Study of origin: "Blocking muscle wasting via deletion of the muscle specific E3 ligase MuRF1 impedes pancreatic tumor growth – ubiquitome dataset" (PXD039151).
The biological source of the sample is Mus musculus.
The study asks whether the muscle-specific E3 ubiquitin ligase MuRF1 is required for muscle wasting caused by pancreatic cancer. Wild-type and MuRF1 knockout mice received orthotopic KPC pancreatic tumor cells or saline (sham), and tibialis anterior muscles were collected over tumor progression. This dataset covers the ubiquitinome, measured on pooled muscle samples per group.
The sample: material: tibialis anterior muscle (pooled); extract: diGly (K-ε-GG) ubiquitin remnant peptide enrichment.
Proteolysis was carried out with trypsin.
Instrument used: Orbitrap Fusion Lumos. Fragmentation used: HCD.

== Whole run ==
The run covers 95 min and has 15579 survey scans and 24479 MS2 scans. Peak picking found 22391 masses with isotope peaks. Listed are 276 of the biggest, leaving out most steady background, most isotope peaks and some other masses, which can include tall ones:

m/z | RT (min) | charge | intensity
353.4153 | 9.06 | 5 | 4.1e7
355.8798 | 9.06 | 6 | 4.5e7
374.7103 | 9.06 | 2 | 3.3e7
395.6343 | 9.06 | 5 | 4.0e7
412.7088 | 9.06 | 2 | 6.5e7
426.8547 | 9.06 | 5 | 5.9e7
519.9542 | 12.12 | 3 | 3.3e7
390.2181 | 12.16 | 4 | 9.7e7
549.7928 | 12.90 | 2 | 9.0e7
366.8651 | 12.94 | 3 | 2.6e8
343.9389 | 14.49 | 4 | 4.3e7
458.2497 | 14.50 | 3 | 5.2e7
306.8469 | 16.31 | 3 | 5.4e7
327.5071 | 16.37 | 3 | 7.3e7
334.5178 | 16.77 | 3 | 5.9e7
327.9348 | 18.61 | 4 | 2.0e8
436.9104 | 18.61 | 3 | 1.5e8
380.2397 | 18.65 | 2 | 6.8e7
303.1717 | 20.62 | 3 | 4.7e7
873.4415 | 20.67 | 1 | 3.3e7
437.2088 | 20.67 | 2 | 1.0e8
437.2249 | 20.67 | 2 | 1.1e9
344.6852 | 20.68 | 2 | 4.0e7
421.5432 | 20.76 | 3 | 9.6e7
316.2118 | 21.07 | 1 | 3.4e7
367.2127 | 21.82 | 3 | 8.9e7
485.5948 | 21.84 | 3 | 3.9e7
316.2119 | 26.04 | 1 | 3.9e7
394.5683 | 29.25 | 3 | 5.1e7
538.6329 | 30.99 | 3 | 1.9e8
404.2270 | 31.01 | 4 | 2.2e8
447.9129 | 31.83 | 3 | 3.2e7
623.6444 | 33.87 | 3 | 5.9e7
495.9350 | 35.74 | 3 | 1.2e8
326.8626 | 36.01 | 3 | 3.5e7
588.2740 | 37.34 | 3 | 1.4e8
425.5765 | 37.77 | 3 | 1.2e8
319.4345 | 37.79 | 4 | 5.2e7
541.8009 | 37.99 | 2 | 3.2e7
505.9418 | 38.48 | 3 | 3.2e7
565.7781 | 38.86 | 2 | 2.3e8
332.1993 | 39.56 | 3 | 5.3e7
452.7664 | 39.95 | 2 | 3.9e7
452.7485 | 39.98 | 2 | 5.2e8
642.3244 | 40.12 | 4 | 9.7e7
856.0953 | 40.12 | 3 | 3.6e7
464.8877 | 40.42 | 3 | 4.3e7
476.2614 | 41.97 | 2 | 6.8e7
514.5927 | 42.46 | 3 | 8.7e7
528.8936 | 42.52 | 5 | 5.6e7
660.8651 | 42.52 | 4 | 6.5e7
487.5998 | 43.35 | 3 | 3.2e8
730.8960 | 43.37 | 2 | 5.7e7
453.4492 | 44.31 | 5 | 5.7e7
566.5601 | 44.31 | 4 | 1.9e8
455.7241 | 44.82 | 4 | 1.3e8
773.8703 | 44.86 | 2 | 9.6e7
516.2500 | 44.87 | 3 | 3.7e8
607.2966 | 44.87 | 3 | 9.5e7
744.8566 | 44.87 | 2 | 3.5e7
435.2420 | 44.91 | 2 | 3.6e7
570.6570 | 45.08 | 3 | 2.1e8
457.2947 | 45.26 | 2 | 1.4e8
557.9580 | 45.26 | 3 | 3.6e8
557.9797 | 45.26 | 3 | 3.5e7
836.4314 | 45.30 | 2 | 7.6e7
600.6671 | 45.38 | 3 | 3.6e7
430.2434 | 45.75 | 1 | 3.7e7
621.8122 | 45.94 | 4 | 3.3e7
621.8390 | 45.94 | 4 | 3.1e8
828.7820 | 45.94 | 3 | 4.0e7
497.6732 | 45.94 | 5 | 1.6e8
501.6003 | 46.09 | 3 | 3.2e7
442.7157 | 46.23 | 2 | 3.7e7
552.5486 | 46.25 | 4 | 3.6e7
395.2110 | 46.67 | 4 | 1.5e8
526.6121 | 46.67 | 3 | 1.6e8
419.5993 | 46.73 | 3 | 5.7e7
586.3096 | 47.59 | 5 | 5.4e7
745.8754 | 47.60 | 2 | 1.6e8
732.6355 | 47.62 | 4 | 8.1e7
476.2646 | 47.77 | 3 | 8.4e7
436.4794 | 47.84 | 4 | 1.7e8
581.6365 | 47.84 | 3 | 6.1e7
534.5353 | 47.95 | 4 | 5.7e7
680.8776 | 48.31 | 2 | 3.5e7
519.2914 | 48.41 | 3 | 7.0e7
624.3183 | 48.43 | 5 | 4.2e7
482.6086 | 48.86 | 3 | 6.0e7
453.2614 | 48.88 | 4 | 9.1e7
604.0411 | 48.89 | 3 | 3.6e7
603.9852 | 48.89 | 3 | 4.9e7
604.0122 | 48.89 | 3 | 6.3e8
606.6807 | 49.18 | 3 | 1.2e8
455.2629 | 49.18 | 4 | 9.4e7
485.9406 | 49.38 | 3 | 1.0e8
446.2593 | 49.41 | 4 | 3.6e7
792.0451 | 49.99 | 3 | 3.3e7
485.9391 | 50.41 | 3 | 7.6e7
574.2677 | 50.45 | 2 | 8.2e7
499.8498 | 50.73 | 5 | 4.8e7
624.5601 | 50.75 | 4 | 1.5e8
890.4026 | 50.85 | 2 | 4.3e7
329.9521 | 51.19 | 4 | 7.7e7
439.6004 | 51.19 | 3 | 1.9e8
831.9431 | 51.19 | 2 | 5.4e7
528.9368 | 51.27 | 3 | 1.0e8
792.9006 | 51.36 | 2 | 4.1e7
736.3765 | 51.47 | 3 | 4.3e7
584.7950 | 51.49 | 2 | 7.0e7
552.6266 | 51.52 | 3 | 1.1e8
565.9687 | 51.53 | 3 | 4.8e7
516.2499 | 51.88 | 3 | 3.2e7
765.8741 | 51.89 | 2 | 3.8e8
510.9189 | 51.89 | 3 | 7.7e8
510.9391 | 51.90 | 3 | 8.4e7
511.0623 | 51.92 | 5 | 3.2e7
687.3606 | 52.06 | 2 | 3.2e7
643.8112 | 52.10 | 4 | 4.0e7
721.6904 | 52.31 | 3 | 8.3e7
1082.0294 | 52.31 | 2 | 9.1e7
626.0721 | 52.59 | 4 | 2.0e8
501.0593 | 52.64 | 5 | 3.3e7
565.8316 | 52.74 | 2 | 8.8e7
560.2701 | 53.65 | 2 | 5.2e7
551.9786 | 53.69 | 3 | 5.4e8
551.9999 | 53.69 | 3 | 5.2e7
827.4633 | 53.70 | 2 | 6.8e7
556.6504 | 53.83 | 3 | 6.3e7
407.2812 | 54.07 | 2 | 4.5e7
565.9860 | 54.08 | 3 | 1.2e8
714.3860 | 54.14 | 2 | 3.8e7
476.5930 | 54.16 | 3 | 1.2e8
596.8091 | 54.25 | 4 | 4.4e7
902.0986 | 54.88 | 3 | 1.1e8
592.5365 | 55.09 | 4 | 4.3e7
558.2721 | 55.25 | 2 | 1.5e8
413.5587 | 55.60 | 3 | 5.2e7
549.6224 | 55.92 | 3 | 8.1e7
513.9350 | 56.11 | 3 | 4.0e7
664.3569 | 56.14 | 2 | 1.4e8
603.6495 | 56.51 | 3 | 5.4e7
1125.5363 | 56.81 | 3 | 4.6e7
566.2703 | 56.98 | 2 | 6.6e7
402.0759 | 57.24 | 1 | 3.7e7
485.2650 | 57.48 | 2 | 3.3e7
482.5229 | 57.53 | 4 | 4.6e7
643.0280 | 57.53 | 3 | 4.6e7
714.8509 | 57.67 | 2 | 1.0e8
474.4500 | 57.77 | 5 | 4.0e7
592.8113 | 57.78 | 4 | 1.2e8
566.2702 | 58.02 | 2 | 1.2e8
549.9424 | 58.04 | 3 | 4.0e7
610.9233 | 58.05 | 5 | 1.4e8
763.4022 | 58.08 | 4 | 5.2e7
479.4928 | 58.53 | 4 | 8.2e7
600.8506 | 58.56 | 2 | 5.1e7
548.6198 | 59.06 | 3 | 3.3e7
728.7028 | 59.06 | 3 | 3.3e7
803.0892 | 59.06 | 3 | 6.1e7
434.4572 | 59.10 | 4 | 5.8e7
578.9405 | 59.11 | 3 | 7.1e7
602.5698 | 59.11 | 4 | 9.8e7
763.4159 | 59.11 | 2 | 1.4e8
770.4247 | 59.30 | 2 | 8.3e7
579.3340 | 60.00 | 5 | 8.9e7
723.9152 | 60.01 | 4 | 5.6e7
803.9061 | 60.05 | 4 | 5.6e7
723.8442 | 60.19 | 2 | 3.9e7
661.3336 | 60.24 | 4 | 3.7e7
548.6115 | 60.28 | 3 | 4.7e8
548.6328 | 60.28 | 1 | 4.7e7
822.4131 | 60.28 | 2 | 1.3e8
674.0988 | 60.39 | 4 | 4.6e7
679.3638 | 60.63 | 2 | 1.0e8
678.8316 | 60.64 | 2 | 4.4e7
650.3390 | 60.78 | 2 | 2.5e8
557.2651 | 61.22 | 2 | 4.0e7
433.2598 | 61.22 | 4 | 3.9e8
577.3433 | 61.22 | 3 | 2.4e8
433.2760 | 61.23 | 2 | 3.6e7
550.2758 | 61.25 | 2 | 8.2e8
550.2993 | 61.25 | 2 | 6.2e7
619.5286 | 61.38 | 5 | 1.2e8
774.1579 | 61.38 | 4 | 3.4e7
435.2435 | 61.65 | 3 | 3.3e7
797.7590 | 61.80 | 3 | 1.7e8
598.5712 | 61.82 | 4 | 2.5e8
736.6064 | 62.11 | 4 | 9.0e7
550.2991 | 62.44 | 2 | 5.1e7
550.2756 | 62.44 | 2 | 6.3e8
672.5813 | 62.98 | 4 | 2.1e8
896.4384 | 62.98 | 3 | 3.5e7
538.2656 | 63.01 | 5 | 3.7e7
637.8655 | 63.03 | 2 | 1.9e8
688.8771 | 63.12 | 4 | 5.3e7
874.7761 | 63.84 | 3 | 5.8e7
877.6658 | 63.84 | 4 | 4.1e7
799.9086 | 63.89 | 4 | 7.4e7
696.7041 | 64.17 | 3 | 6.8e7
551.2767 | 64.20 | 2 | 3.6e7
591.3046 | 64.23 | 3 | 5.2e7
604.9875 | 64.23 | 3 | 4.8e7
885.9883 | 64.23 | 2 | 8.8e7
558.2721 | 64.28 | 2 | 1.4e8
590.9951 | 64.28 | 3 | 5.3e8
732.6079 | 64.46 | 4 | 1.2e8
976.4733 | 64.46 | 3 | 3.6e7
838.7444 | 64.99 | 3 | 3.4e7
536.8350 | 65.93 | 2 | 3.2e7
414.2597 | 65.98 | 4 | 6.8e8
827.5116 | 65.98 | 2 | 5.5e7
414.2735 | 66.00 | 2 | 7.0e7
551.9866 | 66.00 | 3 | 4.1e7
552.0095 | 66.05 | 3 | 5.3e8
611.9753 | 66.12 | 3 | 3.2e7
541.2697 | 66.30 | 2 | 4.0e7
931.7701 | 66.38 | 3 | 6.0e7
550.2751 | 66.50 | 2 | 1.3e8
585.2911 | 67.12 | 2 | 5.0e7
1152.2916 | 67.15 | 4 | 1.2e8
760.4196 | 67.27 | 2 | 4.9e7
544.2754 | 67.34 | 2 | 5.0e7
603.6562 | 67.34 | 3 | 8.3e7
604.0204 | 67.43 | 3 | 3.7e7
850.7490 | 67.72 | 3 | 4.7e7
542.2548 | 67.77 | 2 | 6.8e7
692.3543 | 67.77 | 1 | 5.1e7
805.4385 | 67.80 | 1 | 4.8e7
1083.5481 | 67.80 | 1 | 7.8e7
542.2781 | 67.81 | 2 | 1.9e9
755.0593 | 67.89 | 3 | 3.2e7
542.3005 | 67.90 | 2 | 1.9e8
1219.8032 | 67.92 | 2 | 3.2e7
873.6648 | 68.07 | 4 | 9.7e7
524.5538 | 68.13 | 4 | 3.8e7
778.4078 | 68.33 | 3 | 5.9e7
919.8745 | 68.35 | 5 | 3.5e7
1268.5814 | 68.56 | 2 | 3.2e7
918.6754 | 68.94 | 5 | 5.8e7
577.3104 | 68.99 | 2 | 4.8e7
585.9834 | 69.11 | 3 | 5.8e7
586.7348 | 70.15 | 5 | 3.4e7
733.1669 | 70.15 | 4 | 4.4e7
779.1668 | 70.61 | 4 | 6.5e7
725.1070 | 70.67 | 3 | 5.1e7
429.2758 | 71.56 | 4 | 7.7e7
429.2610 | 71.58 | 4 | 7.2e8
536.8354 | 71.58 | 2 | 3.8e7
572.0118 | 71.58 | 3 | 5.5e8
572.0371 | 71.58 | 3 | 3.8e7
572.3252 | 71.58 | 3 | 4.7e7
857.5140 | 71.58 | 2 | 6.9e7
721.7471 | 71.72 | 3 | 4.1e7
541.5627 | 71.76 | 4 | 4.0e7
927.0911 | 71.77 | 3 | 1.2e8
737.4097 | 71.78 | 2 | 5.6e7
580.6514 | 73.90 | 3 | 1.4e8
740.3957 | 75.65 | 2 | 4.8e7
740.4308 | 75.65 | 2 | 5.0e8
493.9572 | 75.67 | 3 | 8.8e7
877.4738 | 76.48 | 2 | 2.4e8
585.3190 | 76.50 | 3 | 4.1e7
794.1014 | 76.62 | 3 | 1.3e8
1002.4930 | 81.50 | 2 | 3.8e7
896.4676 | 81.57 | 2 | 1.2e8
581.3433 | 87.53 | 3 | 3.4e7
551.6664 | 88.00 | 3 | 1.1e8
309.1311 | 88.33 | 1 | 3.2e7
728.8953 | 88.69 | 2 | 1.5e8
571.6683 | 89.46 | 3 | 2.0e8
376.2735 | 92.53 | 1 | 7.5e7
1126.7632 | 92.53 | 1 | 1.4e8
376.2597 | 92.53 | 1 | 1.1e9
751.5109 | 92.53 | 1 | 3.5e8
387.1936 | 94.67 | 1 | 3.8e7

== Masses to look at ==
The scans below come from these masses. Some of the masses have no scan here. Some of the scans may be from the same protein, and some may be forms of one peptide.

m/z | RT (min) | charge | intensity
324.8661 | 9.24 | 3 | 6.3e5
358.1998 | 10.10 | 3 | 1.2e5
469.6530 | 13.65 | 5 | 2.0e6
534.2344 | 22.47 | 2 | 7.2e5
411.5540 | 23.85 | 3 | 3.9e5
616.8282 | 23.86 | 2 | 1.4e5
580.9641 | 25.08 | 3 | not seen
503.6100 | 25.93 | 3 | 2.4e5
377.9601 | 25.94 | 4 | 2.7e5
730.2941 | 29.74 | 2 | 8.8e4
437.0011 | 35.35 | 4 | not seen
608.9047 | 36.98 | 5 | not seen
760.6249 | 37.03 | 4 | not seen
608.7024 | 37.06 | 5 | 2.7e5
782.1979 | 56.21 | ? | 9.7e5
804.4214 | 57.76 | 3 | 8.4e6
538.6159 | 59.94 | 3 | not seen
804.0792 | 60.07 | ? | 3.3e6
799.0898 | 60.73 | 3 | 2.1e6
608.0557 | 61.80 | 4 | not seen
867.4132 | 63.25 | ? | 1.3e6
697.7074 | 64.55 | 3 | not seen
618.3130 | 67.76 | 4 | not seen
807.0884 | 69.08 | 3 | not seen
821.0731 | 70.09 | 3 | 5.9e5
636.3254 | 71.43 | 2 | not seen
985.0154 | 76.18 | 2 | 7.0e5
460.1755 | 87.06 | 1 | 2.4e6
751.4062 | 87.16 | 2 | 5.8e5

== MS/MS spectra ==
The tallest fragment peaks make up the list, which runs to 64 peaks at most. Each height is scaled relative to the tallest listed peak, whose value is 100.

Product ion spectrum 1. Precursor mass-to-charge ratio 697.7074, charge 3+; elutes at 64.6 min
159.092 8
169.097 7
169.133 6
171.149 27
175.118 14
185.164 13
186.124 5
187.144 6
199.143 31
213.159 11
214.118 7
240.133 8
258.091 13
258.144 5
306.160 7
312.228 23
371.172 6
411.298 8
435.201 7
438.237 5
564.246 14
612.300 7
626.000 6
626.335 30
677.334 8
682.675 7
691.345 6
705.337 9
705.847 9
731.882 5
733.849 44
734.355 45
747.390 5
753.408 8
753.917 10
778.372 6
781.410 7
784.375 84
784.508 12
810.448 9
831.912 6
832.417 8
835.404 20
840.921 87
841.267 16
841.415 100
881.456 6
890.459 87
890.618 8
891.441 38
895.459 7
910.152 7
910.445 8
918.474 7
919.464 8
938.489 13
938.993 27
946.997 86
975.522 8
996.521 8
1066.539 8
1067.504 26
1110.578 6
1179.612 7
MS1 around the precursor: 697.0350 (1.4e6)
Best match: VVIVLTGWRPGSGFTNTMR
Chance of being right: 0.99
Source protein: Pyruvate kinase PKM (Pkm, P52480)
Peak labels:
159.092 imm. W
171.149 a2
175.118 y1
185.164 int. VI-CO
199.143 b2
213.159 int. VI
306.160 y2
312.228 b3
411.298 b4
612.300 y11++
705.337 y12++
733.849 y13++
734.355 y13++ 13C
784.375 y14++
831.912 y15-H2O++
832.417 y15-NH3++
840.921 y15++
881.456 y16-H2O++
890.459 y16++
938.489 y17-NH3++
938.993 y17-NH3++ 13C
946.997 y17++
996.521 y18++
1067.504 y10

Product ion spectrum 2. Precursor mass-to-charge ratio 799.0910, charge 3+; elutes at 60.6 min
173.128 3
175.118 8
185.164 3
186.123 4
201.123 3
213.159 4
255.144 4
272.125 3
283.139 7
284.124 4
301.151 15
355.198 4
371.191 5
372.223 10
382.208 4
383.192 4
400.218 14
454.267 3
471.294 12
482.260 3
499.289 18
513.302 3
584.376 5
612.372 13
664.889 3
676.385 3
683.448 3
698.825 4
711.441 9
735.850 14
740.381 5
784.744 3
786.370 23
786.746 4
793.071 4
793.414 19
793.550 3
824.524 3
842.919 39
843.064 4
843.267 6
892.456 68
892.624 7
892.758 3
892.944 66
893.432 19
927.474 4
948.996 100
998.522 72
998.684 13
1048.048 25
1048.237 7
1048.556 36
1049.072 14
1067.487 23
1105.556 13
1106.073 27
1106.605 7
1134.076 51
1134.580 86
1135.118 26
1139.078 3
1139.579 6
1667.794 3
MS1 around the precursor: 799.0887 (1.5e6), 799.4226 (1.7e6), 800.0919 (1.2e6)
Best match: KGDVVIVLTGW[+3.9949]RPGSGFTNTMR
Chance of being right: 0.85
Other candidates: other (0.15)
Source protein: Pyruvate kinase PKM (Pkm, P52480)
Peak labels:
175.118 y1
185.164 int. VI-CO
186.123 b2
213.159 int. VI
272.125 int. GDV
283.139 b3-H2O
284.124 b3-NH3
301.151 b3
371.191 int. GDVV
372.223 a4
382.208 b4-H2O
383.192 b4-NH3
400.218 b4
471.294 a5
482.260 b5-NH3
499.289 b5
584.376 a6
612.372 b6
664.889 b12++
683.448 a7
698.825 y12-NH3++
711.441 b7
735.850 y13++
786.370 y14++
793.071 precursor-H2O+++
793.414 precursor-NH3+++
824.524 b8
842.919 y15++
892.456 y16++
948.996 y17++
998.522 y18++
1048.048 y19++
1048.556 y19++ 13C
1067.487 y10
1105.556 y20++
1134.076 y21++
1134.580 y21++ 13C
1667.794 y15-NH3

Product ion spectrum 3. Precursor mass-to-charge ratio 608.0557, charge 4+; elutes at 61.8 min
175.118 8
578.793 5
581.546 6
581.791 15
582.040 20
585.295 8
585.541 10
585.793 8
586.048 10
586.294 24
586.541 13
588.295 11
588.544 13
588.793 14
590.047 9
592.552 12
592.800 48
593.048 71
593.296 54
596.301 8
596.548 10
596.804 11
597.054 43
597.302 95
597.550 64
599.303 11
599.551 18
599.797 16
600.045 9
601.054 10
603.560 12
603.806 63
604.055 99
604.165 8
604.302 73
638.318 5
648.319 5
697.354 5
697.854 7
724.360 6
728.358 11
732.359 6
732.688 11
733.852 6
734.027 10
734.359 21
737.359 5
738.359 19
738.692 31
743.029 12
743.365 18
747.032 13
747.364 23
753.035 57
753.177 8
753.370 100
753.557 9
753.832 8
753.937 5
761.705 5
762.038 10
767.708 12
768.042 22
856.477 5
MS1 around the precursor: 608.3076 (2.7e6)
Best match: none found

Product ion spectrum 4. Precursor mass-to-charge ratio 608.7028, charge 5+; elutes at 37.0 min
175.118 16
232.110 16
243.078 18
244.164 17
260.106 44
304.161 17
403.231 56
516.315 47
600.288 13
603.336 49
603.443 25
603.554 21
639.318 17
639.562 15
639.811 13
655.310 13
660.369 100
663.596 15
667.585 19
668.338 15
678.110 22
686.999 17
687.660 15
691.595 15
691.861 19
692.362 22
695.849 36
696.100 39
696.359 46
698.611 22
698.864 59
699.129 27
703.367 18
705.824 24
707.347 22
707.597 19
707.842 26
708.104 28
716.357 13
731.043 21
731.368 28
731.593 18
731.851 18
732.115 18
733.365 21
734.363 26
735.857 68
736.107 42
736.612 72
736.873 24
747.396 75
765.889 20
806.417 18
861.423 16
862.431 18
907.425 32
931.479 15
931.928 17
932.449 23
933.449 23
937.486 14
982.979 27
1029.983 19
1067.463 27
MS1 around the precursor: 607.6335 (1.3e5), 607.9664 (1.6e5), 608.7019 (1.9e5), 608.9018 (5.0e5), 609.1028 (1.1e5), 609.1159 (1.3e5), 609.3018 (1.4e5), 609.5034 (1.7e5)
Best match: VC[+57.0215]LLHEKTPVSEHVTK[+114.0429]C[+57.0215]C[+57.0215]SGSLVER
Chance of being right: 0.99
Source protein: Albumin (Alb, P07724)
Peak labels:
175.118 y1
232.110 a2
260.106 b2
304.161 y2
403.231 y3
516.315 y4
603.336 y5
655.310 y10++
660.369 y6
686.999 y17+++
705.824 y11++
734.363 b6-H2O
747.396 y7
765.889 b13++
806.417 b14-H2O++
907.425 y8
931.928 y15++
1029.983 y17++
1067.463 y9

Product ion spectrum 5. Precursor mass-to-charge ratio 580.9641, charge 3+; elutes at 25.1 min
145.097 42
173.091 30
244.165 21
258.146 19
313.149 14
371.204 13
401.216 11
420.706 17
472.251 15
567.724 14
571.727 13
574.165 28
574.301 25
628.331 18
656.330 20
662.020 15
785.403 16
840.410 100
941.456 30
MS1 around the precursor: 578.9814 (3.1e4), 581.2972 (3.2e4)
Best match: TASAVAGK[+114.0429]TPDASPEPK
Chance of being right: 0.90
Source protein: 26S proteasome non-ATPase regulatory subunit 1 (Psmd1, Q3TXS7)
Peak labels:
145.097 a2
173.091 b2
244.165 y2
258.146 int. SAV
313.149 b4-H2O
371.204 int. AGK[+114.0429]
401.216 int. GK[+114.0429]T
420.706 y8++
472.251 int. AGK[+114.0429]T
628.331 y6
656.330 y12++
840.410 y8
941.456 y9

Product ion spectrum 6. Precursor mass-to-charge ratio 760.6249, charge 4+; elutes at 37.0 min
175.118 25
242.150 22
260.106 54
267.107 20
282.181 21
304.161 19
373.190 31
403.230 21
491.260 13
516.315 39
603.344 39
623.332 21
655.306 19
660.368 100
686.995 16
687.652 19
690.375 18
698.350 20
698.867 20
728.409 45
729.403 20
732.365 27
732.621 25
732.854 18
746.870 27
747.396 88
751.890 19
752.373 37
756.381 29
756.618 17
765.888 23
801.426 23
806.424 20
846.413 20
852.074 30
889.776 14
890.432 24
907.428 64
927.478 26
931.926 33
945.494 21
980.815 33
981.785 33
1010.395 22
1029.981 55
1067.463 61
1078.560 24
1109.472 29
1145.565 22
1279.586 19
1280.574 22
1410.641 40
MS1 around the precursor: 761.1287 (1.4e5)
The same neutral mass as scan 4, at another charge and at about the same time. The peaks in common include scan 4's y6, y7, y8, y9, y10++, y15++, y17++ and y17+++.
Best match: VC[+57.0215]LLHEKTPVSEHVTK[+114.0429]C[+57.0215]C[+57.0215]SGSLVER
Chance of being right: 0.99
Source protein: Albumin (Alb, P07724)
Peak labels:
175.118 y1
260.106 b2
267.107 int. HE
304.161 y2
373.190 b3
403.230 y3
491.260 b8++
516.315 y4
603.344 y5
623.332 b5
655.306 y10++
660.368 y6
686.995 y17+++
747.396 y7
752.373 b6
756.381 precursor-NH3++++
765.888 b13++
806.424 b14-H2O++
852.074 y21+++
889.776 y22+++
907.428 y8
927.478 y23+++
931.926 y15++
980.815 y24+++
1029.981 y17++
1067.463 y9
1078.560 b9
1410.641 y11

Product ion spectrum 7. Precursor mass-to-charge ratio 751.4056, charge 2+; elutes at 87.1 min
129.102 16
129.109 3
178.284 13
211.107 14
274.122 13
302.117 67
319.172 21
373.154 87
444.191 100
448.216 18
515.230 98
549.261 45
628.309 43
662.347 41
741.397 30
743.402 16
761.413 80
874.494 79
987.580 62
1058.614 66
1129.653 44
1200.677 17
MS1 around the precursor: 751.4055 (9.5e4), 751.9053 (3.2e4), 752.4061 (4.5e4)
Best match: [+27.9949]-C[+57.0215]LAAALIVLTESGR
Chance of being right: 0.90
Source protein: a variant or close relative of Pyruvate kinase PKM (Pkm, P52480)
Peak labels:
274.122 a2
302.117 b2
319.172 y3
373.154 b3
444.191 b4
448.216 y4
515.230 b5
549.261 y5
628.309 b6
662.347 y6
741.397 b7
743.402 y7-H2O
761.413 y7
874.494 y8
987.580 y9
1058.614 y10
1129.653 y11
1200.677 y12

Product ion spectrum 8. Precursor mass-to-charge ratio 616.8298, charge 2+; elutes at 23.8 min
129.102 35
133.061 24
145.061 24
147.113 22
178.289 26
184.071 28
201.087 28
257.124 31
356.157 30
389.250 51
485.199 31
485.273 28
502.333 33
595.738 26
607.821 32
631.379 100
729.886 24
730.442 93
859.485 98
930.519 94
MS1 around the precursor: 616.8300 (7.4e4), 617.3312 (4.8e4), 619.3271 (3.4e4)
Best match: GSGTAEVELK[+114.0429]K
Chance of being right: 0.95
Source protein: Pyruvate kinase PKM (Pkm, P52480)
Peak labels:
129.102 y1-H2O
145.061 b2
147.113 y1
184.071 b3-H2O
201.087 int. AE
356.157 b5-H2O
389.250 y2
485.199 b6-H2O
485.273 int. ELK[+114.0429]
502.333 y3
607.821 precursor-H2O++
631.379 y4
730.442 y5
859.485 y6
930.519 y7

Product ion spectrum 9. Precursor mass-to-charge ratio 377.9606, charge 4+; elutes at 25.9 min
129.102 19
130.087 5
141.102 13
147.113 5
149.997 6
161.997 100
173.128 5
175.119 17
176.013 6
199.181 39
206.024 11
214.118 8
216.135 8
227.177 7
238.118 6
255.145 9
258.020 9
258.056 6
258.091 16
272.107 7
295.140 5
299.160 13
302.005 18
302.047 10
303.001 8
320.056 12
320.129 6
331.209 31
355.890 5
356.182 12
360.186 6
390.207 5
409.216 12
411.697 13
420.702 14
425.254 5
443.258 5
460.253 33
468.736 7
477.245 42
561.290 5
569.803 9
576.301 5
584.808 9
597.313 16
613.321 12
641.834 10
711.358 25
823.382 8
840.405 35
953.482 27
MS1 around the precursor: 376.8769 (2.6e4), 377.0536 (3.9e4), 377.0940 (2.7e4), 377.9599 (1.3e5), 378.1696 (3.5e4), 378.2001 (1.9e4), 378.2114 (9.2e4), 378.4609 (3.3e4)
Best match: IISK[+114.0429]IENHEGVR
Chance of being right: 0.99
Source protein: Pyruvate kinase PKM (Pkm, P52480)
Peak labels:
175.119 y1
199.181 a2
227.177 b2
299.160 y5++
331.209 y3
356.182 y6++
411.697 y7-H2O++
420.702 y7++
460.253 y4
468.736 y8-NH3++
477.245 y8++
597.313 y5
641.834 y10++
711.358 y6
840.405 y7
953.482 y8

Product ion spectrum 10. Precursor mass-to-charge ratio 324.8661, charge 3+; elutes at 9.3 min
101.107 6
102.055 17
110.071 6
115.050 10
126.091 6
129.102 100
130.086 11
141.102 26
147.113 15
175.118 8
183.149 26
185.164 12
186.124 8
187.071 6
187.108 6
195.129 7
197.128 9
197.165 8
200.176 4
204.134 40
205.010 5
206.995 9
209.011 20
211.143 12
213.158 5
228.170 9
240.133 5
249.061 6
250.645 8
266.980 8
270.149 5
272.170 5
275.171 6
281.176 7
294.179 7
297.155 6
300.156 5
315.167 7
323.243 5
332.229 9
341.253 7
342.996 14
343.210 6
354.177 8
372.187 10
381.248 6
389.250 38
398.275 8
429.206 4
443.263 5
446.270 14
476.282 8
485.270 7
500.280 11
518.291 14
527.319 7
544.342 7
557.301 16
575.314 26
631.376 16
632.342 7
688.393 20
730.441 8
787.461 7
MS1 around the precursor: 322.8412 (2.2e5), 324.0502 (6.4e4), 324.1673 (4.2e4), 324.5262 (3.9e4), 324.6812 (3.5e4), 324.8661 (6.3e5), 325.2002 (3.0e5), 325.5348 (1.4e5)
Best match: KVLGEK[+114.0429]GK
Chance of being right: 0.99
Source protein: Pyruvate kinase PKM (Pkm, P52480)
Peak labels:
101.107 a1
102.055 imm. E
129.102 y1-H2O
130.086 y1-NH3
147.113 y1
186.124 y2-H2O
187.108 y2-NH3
200.176 a2
204.134 y2
211.143 b2-NH3
228.170 b2
300.156 int. LGE
323.243 b3-H2O
341.253 b3
381.248 b4-NH3
398.275 b4
429.206 int. GEK[+114.0429]
446.270 y3
527.319 b5
557.301 y4-H2O
575.314 y4
632.342 y5

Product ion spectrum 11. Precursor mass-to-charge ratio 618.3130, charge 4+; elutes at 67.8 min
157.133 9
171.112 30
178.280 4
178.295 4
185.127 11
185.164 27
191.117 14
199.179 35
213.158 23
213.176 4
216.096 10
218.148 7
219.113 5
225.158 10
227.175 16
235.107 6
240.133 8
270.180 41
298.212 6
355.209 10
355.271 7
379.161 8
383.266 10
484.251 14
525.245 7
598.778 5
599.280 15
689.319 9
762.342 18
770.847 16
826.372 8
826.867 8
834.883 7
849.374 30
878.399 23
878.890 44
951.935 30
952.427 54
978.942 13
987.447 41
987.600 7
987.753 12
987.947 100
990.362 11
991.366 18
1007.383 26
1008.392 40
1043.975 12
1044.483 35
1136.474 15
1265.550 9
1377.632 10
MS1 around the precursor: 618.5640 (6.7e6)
Best match: GLVLIAFSQYLQKC[+57.0215]SYDEHAK
Chance of being right: 0.90
Source protein: Albumin (Alb, P07724)
Peak labels:
157.133 int. IA-CO
171.112 b2
185.127 int. IA
185.164 int. LV-CO
191.117 int. AF-CO
199.179 int. LI-CO
213.158 int. LV
216.096 int. SQ
218.148 y2
219.113 int. AF
227.175 int. LI
235.107 int. FS
270.180 b3
298.212 int. LIA
355.209 y3
355.271 a4
379.161 int. SQY
383.266 b4
484.251 y4
599.280 y5
762.342 y6
826.372 y13-H2O++
826.867 y13-NH3++
849.374 y7
878.890 y14++
952.427 y15++
978.942 y16-H2O++
987.947 y16++
1044.483 y17++
1265.550 y10

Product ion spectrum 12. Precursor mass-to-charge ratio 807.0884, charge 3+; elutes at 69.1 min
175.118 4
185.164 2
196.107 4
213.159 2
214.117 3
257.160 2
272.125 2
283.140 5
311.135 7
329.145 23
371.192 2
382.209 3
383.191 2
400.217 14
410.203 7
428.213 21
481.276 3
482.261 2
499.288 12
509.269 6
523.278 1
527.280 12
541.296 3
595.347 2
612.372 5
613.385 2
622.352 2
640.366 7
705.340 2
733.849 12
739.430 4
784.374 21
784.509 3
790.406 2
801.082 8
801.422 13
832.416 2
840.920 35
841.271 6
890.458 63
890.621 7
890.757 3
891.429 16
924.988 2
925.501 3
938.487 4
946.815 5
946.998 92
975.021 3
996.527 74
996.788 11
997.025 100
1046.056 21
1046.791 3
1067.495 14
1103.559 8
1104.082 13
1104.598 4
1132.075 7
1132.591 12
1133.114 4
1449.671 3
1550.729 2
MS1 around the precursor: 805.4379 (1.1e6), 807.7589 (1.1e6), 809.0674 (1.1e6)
Compared with scan 1, the neutral mass is about 328.14 Da heavier. Shared peaks include that scan's y10, y12++, y13++, y14++, y15++, y16++, y17++ and y18++. Shifted by that mass: that scan's b2 to 527.280 (b5 here), b3 to 640.366 (b6 here), b4 to 739.430 (b7 here).
Best match: K[+27.9949]GDVVIVLTGWRPGSGFTNTMR
Chance of being right: 0.70
Other candidates: [+27.9949]-KGDVVIVLTGWRPGSGFTNTMR (0.20)
Positional isomers that this scan does not fully resolve.
Source protein: Pyruvate kinase PKM (Pkm, P52480)
Peak labels for the first candidate:
175.118 y1
185.164 int. VI-CO
196.107 b2-H2O
213.159 int. VI
214.117 b2
272.125 int. GDV
311.135 b3-H2O
329.145 b3
371.192 int. GDVV
400.217 a4
410.203 b4-H2O
428.213 b4
499.288 a5
509.269 b5-H2O
527.280 b5
612.372 a6
622.352 b6-H2O
640.366 b6
705.340 y12++
733.849 y13++
739.430 b7
784.374 y14++
801.082 precursor-H2O+++
801.422 precursor-NH3+++
832.416 y15-NH3++
840.920 y15++
890.458 y16++
938.487 y17-NH3++
946.998 y17++
996.527 y18++
997.025 y18++ 13C
1046.056 y19++
1067.495 y10
1103.559 y20++
1132.075 y21++
1449.671 y13-NH3
1550.729 y14-NH3

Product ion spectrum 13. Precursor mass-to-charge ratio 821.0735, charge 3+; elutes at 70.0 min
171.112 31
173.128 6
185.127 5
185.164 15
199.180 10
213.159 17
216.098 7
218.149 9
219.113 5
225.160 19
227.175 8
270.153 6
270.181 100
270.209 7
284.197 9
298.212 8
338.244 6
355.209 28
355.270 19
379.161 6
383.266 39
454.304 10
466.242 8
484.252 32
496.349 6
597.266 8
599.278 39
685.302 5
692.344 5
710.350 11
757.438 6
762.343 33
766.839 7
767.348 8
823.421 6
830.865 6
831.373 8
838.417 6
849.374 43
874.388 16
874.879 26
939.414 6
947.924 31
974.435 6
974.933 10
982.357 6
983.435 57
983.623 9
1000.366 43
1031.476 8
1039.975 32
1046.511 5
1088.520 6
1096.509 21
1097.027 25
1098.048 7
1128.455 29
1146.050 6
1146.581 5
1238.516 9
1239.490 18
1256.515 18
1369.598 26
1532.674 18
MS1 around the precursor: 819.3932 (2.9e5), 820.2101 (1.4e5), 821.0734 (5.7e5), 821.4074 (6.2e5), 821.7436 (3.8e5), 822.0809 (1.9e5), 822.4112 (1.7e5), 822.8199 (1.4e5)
Relative to scan 11, this peptide measures about 9.02 Da lighter. The peaks in common include scan 11's b3, b4, y2, y3, y4, y5, y6 and y7. Shifted by that mass, divided by the ion's charge: scan 11's y10 to 1256.515, y14++ to 874.388, y15++ to 947.924, y16++ to 983.435, y17++ to 1039.975.
Best match: GLVLIAFSQYLQKC[+47.9847]SYDEHAK
Chance of being right: 0.90
Source protein: Albumin (Alb, P07724)
Peak labels:
171.112 b2
185.127 int. IA
185.164 int. LV-CO
199.180 int. LI-CO
213.159 int. LV
216.098 int. SQ
218.149 y2
219.113 int. AF
227.175 int. LI
270.181 b3
298.212 int. LIA
355.209 y3
355.270 a4
379.161 int. SQY
383.266 b4
466.242 y4-H2O
484.252 y4
496.349 b5
599.278 y5
685.302 y11++
762.343 y6
766.839 y12++
830.865 y13++
831.373 y7-H2O
849.374 y7
874.388 y14++
939.414 y15-NH3++
947.924 y15++
974.435 y16-H2O++
974.933 y16-NH3++
982.357 y8-H2O
983.435 y16++
1000.366 y8
1031.476 y17-NH3++
1039.975 y17++
1096.509 y18++
1128.455 y9
1146.050 y19++
1238.516 y10-H2O
1239.490 y10-NH3
1256.515 y10
1369.598 y11
1532.674 y12

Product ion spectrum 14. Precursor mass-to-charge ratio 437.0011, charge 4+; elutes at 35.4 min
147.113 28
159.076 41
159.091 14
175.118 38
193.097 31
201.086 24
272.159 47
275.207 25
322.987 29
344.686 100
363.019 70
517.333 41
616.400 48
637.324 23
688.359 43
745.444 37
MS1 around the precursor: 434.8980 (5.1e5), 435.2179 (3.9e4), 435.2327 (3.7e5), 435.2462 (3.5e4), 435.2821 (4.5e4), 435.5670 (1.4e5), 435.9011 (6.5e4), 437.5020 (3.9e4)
Best match: TGLIK[+114.0429]GSGTAEVELKK
Chance of being right: 0.90
Source protein: Pyruvate kinase PKM (Pkm, P52480)
Peak labels:
147.113 y1
159.076 b2
201.086 int. AE
272.159 b3
275.207 y2
517.333 y4
616.400 y5
745.444 y6

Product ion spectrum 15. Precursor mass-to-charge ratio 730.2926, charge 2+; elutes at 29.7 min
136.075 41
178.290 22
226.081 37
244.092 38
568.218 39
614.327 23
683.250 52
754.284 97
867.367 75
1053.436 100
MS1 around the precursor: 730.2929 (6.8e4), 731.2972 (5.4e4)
Best match: ENYGELADC[+57.0215]C[+57.0215]TK
Chance of being right: 0.99
Source protein: Albumin (Alb, P07724)
Peak labels:
136.075 imm. Y
226.081 b2-H2O
244.092 b2
568.218 y4
683.250 y5
754.284 y6
867.367 y7
1053.436 y9

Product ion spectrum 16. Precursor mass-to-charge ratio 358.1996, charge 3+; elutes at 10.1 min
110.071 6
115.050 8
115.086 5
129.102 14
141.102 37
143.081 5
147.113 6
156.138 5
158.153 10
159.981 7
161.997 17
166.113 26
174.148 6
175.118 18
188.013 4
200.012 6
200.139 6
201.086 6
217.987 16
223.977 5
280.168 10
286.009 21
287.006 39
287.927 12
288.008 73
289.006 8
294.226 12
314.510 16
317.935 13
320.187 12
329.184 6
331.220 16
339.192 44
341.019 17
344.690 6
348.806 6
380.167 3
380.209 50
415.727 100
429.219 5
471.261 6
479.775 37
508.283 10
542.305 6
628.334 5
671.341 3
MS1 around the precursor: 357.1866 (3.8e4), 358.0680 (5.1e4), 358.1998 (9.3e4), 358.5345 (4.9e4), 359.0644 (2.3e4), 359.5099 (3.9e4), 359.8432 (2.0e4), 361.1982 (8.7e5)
Best match: K[+114.0429]AAELDRR
Chance of being right: 0.99
Source protein: Secretory carrier-associated membrane protein 1 (Scamp1, Q8K021)
Peak labels:
166.113 y2++
175.118 y1
280.168 y4++
331.220 y2
344.690 y5++
380.209 y6++
415.727 y7++
429.219 y3-NH3
542.305 y4-NH3
671.341 y5-NH3

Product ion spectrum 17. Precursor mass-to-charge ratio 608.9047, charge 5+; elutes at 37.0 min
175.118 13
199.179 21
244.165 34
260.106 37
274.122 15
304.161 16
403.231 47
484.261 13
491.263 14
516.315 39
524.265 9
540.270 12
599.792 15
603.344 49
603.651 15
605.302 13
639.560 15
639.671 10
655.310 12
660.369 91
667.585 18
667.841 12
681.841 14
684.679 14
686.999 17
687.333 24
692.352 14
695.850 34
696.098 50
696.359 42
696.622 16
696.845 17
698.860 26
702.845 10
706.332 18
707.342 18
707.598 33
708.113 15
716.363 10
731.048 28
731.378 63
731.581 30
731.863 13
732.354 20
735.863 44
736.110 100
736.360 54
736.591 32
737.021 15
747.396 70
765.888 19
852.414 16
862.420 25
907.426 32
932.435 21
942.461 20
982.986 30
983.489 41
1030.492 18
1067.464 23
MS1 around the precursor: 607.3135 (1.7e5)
Best match: VC[+57.0215]LLHEKTPVSEHVTK[+114.0429]C[+57.0215]C[+57.0215]SGSLVER as its M+1 isotope
Chance of being right: 0.98
Source protein: Albumin (Alb, P07724)
Peak labels:
175.118 y1
260.106 b2
304.161 y2
403.231 y3
491.263 b8++
516.315 y4
524.265 int. C[+57.0215]LLH
603.344 y5
605.302 precursor-NH3^5
655.310 y10++
660.369 y6
686.999 y17+++
687.333 y17+++ 13C
747.396 y7
765.888 b13++
907.426 y8
1067.464 y9

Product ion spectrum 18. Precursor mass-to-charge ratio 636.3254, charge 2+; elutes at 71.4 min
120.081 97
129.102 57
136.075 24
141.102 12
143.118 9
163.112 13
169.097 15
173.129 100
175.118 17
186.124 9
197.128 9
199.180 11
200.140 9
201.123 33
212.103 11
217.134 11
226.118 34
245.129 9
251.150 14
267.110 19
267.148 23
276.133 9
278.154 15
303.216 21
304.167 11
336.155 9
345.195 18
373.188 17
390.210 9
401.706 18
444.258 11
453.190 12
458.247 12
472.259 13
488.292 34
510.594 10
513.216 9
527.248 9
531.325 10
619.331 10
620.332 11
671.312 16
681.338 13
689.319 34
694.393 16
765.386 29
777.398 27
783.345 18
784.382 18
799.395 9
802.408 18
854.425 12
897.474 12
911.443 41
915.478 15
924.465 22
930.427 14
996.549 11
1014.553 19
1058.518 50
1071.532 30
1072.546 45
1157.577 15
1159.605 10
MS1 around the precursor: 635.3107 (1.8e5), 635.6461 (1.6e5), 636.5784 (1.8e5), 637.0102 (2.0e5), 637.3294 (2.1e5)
Best match: TVFFW[+31.9898]APIMK
Chance of being right: 0.85
Other candidates: other (0.15)
Source protein: Mitochondrial pyruvate carrier 2 (Mpc2, Q9D023)
Peak labels:
120.081 imm. F
129.102 y1-H2O
173.129 a2
201.123 b2
278.154 y2
488.292 y4
513.216 int. FFW[+31.9898]
777.398 y6
924.465 y7
1071.532 y8

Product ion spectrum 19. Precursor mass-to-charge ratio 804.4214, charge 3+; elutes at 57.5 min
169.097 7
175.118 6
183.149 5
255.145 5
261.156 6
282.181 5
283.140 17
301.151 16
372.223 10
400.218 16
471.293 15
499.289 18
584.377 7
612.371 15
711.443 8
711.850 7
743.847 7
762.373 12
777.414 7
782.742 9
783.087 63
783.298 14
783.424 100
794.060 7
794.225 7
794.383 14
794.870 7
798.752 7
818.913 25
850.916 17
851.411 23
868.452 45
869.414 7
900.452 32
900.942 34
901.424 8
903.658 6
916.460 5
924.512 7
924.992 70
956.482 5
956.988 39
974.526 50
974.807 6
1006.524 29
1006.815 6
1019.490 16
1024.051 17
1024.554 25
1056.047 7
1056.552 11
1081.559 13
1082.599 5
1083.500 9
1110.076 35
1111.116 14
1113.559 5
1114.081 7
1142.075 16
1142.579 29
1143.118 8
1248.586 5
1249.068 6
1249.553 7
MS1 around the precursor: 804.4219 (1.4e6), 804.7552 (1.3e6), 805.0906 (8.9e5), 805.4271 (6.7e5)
Relative to scan 2, the neutral mass is about 15.99 Da heavier. Shared peaks include that scan's b3, b4, b5, b6, b7 and y1. Moved by the same mass, divided by the ion's charge: scan 2's y10 to 1083.500, y13++ to 743.847, y14++ to 794.383, y15++ to 850.916, y16++ to 900.452.
Best match: KGDVVIVLTGW[+3.9949]RP[+15.9949]GSGFTNTMR
Chance of being right: 0.65
Other candidates: KGDVVIVLTGW[+3.9949]RPGSGFTNTM[+15.9949]R (0.20)
Positional isomers that this scan does not fully resolve.
Source protein: Pyruvate kinase PKM (Pkm, P52480)
Peak labels for the first candidate:
169.097 b2-NH3
175.118 y1
283.140 b3-H2O
301.151 b3
372.223 a4
400.218 b4
471.293 a5
499.289 b5
584.377 a6
612.371 b6
711.443 b7
743.847 y13++
794.383 y14++
798.752 precursor-NH3+++
850.916 y15++
851.411 y15++ 13C
900.452 y16++
956.988 y17++
1006.524 y18++
1056.047 y19++
1056.552 y19++ 13C
1083.500 y10
1110.076 b21-H2O++
1113.559 y20++
1142.075 y21++
1142.579 y21++ 13C

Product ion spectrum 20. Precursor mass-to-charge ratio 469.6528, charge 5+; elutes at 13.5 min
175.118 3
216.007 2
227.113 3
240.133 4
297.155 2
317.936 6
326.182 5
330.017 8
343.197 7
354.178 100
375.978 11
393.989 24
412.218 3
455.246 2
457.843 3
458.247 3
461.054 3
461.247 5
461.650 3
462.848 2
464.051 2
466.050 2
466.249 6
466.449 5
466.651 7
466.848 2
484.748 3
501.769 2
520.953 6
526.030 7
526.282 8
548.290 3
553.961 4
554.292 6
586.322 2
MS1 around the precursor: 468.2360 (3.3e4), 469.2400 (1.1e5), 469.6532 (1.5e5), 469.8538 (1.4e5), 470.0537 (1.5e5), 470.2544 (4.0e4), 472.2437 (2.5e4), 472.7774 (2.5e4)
Best match: none found

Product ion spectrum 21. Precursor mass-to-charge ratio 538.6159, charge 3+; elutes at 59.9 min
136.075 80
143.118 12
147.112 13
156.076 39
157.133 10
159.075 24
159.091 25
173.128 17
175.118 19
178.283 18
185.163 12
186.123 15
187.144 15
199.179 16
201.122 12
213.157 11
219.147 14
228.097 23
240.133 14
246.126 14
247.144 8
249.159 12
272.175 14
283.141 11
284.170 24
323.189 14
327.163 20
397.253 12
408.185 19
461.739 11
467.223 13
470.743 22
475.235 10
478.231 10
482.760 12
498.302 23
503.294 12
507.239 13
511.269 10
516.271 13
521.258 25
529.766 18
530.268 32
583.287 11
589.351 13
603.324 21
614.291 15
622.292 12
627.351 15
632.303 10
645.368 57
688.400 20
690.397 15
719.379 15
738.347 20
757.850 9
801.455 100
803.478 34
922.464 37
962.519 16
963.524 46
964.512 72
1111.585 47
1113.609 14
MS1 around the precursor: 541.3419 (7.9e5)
Best match: GTSGTVFYGVFTLHK
Chance of being right: 0.99
Source protein: Interferon-activable protein 205-A (Ifi205a, Q8CGE8) (or a close relative)
Peak labels:
136.075 imm. Y
147.112 y1
159.075 b2
228.097 b3-H2O
284.170 y2
323.189 y5++
397.253 y3
467.223 int. VFYG
482.760 y8++
498.302 y4
627.351 y5-H2O
632.303 b7-H2O
645.368 y5
719.379 y13-H2O++
801.455 y7
964.512 y8
1111.585 y9

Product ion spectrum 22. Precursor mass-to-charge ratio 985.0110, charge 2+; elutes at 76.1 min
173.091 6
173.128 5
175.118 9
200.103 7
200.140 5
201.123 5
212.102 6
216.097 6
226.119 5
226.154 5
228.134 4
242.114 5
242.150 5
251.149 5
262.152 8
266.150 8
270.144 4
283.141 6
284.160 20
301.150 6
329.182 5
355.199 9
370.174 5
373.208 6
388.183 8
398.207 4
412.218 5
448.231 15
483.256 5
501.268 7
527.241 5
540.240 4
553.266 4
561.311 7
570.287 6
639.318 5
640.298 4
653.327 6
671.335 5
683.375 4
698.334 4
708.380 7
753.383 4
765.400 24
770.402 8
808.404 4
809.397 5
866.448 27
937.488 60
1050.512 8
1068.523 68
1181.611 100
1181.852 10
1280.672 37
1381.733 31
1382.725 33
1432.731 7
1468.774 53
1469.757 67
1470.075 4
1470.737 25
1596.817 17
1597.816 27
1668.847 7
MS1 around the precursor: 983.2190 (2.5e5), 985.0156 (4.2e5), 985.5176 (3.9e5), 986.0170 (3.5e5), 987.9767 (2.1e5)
Best match: LSTAQSTVLMATGFIWSR
Chance of being right: 0.99
Source protein: Mitochondrial pyruvate carrier 2 (Mpc2, Q9D023)
Peak labels:
173.091 int. TA
173.128 a2
175.118 y1
200.103 int. AQ
201.123 b2
216.097 int. QS
262.152 y2
283.141 int. TAQ-H2O
284.160 b3-H2O
301.150 int. TAQ
355.199 b4-H2O
373.208 b4
388.183 int. STAQ
448.231 y3
483.256 b5-H2O
501.268 b5
561.311 y4
570.287 b6-H2O
671.335 b7-H2O
708.380 y5
765.400 y6
770.402 b8-H2O
866.448 y7
937.488 y8
1050.512 y9-H2O
1068.523 y9
1181.611 y10
1280.672 y11
1381.733 y12
1382.725 y12 13C
1468.774 y13
1596.817 y14
1597.816 y14 13C

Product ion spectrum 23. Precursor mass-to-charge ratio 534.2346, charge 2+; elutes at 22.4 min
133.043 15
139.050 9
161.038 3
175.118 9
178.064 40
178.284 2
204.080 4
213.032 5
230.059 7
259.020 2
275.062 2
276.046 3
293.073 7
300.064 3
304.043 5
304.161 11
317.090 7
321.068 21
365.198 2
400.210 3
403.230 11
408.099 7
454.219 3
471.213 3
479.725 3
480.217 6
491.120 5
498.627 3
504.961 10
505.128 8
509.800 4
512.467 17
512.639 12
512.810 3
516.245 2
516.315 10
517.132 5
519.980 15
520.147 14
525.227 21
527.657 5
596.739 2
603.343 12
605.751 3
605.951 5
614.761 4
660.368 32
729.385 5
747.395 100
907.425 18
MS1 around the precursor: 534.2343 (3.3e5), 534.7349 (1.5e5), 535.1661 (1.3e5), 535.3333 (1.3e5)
Relative to scan 6, the neutral mass is about 1972.02 Da lighter. Recurring here: scan 6's y1, y2, y3, y4, y5, y6, y7 and y8.
Best match: C[+57.0215]C[+57.0215]SGSLVER
Chance of being right: 0.99
Source protein: Albumin (Alb, P07724)
Peak labels:
133.043 a1
175.118 y1
293.073 a2
304.161 y2
321.068 b2
365.198 y7-H2O++
403.230 y3
408.099 b3
454.219 y8++
516.315 y4
525.227 precursor-H2O++
603.343 y5
660.368 y6
729.385 y7-H2O
747.395 y7
907.425 y8

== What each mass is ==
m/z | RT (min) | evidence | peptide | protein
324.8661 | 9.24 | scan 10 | KVLGEK[+114.0429]GK | Pkm
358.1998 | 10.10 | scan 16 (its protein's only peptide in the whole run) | K[+114.0429]AAELDRR | Scamp1 (rests on one peptide)
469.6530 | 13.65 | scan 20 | unlabelled | -
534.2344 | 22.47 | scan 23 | C[+57.0215]C[+57.0215]SGSLVER | Alb
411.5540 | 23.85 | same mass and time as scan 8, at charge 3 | GSGTAEVELK[+114.0429]K | Pkm
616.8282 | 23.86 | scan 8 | GSGTAEVELK[+114.0429]K | Pkm
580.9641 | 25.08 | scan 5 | TASAVAGK[+114.0429]TPDASPEPK | Psmd1
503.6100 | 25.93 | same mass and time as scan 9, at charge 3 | IISK[+114.0429]IENHEGVR | Pkm
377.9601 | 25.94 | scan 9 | IISK[+114.0429]IENHEGVR | Pkm
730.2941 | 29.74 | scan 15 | ENYGELADC[+57.0215]C[+57.0215]TK | Alb
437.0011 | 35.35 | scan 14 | TGLIK[+114.0429]GSGTAEVELKK | Pkm
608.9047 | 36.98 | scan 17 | VC[+57.0215]LLHEKTPVSEHVTK[+114.0429]C[+57.0215]C[+57.0215]SGSLVER as its M+1 isotope | Alb
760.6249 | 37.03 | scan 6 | VC[+57.0215]LLHEKTPVSEHVTK[+114.0429]C[+57.0215]C[+57.0215]SGSLVER | Alb
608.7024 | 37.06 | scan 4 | VC[+57.0215]LLHEKTPVSEHVTK[+114.0429]C[+57.0215]C[+57.0215]SGSLVER | Alb
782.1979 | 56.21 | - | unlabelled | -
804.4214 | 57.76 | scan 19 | KGDVVIVLTGW[+3.9949]RP[+15.9949]GSGFTNTMR (site uncertain) | Pkm
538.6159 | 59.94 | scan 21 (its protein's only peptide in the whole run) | GTSGTVFYGVFTLHK | Ifi205a (or a close relative) (rests on one peptide)
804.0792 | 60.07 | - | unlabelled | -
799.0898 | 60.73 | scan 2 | KGDVVIVLTGW[+3.9949]RPGSGFTNTMR | Pkm
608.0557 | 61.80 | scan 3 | unlabelled | -
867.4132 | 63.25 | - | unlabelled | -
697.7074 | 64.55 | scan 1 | VVIVLTGWRPGSGFTNTMR | Pkm
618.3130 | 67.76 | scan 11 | GLVLIAFSQYLQKC[+57.0215]SYDEHAK | Alb
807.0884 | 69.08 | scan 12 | K[+27.9949]GDVVIVLTGWRPGSGFTNTMR (site uncertain) | Pkm
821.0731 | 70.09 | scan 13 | GLVLIAFSQYLQKC[+47.9847]SYDEHAK | Alb
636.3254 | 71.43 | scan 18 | TVFFW[+31.9898]APIMK | Mpc2
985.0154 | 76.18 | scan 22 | LSTAQSTVLMATGFIWSR | Mpc2
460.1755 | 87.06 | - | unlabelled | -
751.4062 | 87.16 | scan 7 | [+27.9949]-C[+57.0215]LAAALIVLTESGR | a variant or close relative of Pkm

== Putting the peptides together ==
- Scans 1, 2, 7, 8, 9, 10, 12, 14 and 19: 7 peptides of Pyruvate kinase PKM (Pkm, P52480) or of its close relatives.
- Scans 4, 6, 11, 13, 15, 17 and 23: 4 peptides of Albumin (Alb, P07724). These scans cover residues 45-65, 106-117 and 484-508 of its 608 residues.
- Scans 18 and 22: 2 peptides of Mitochondrial pyruvate carrier 2 (Mpc2, Q9D023). These scans cover residues 40-49 and 67-84 of its 127 residues.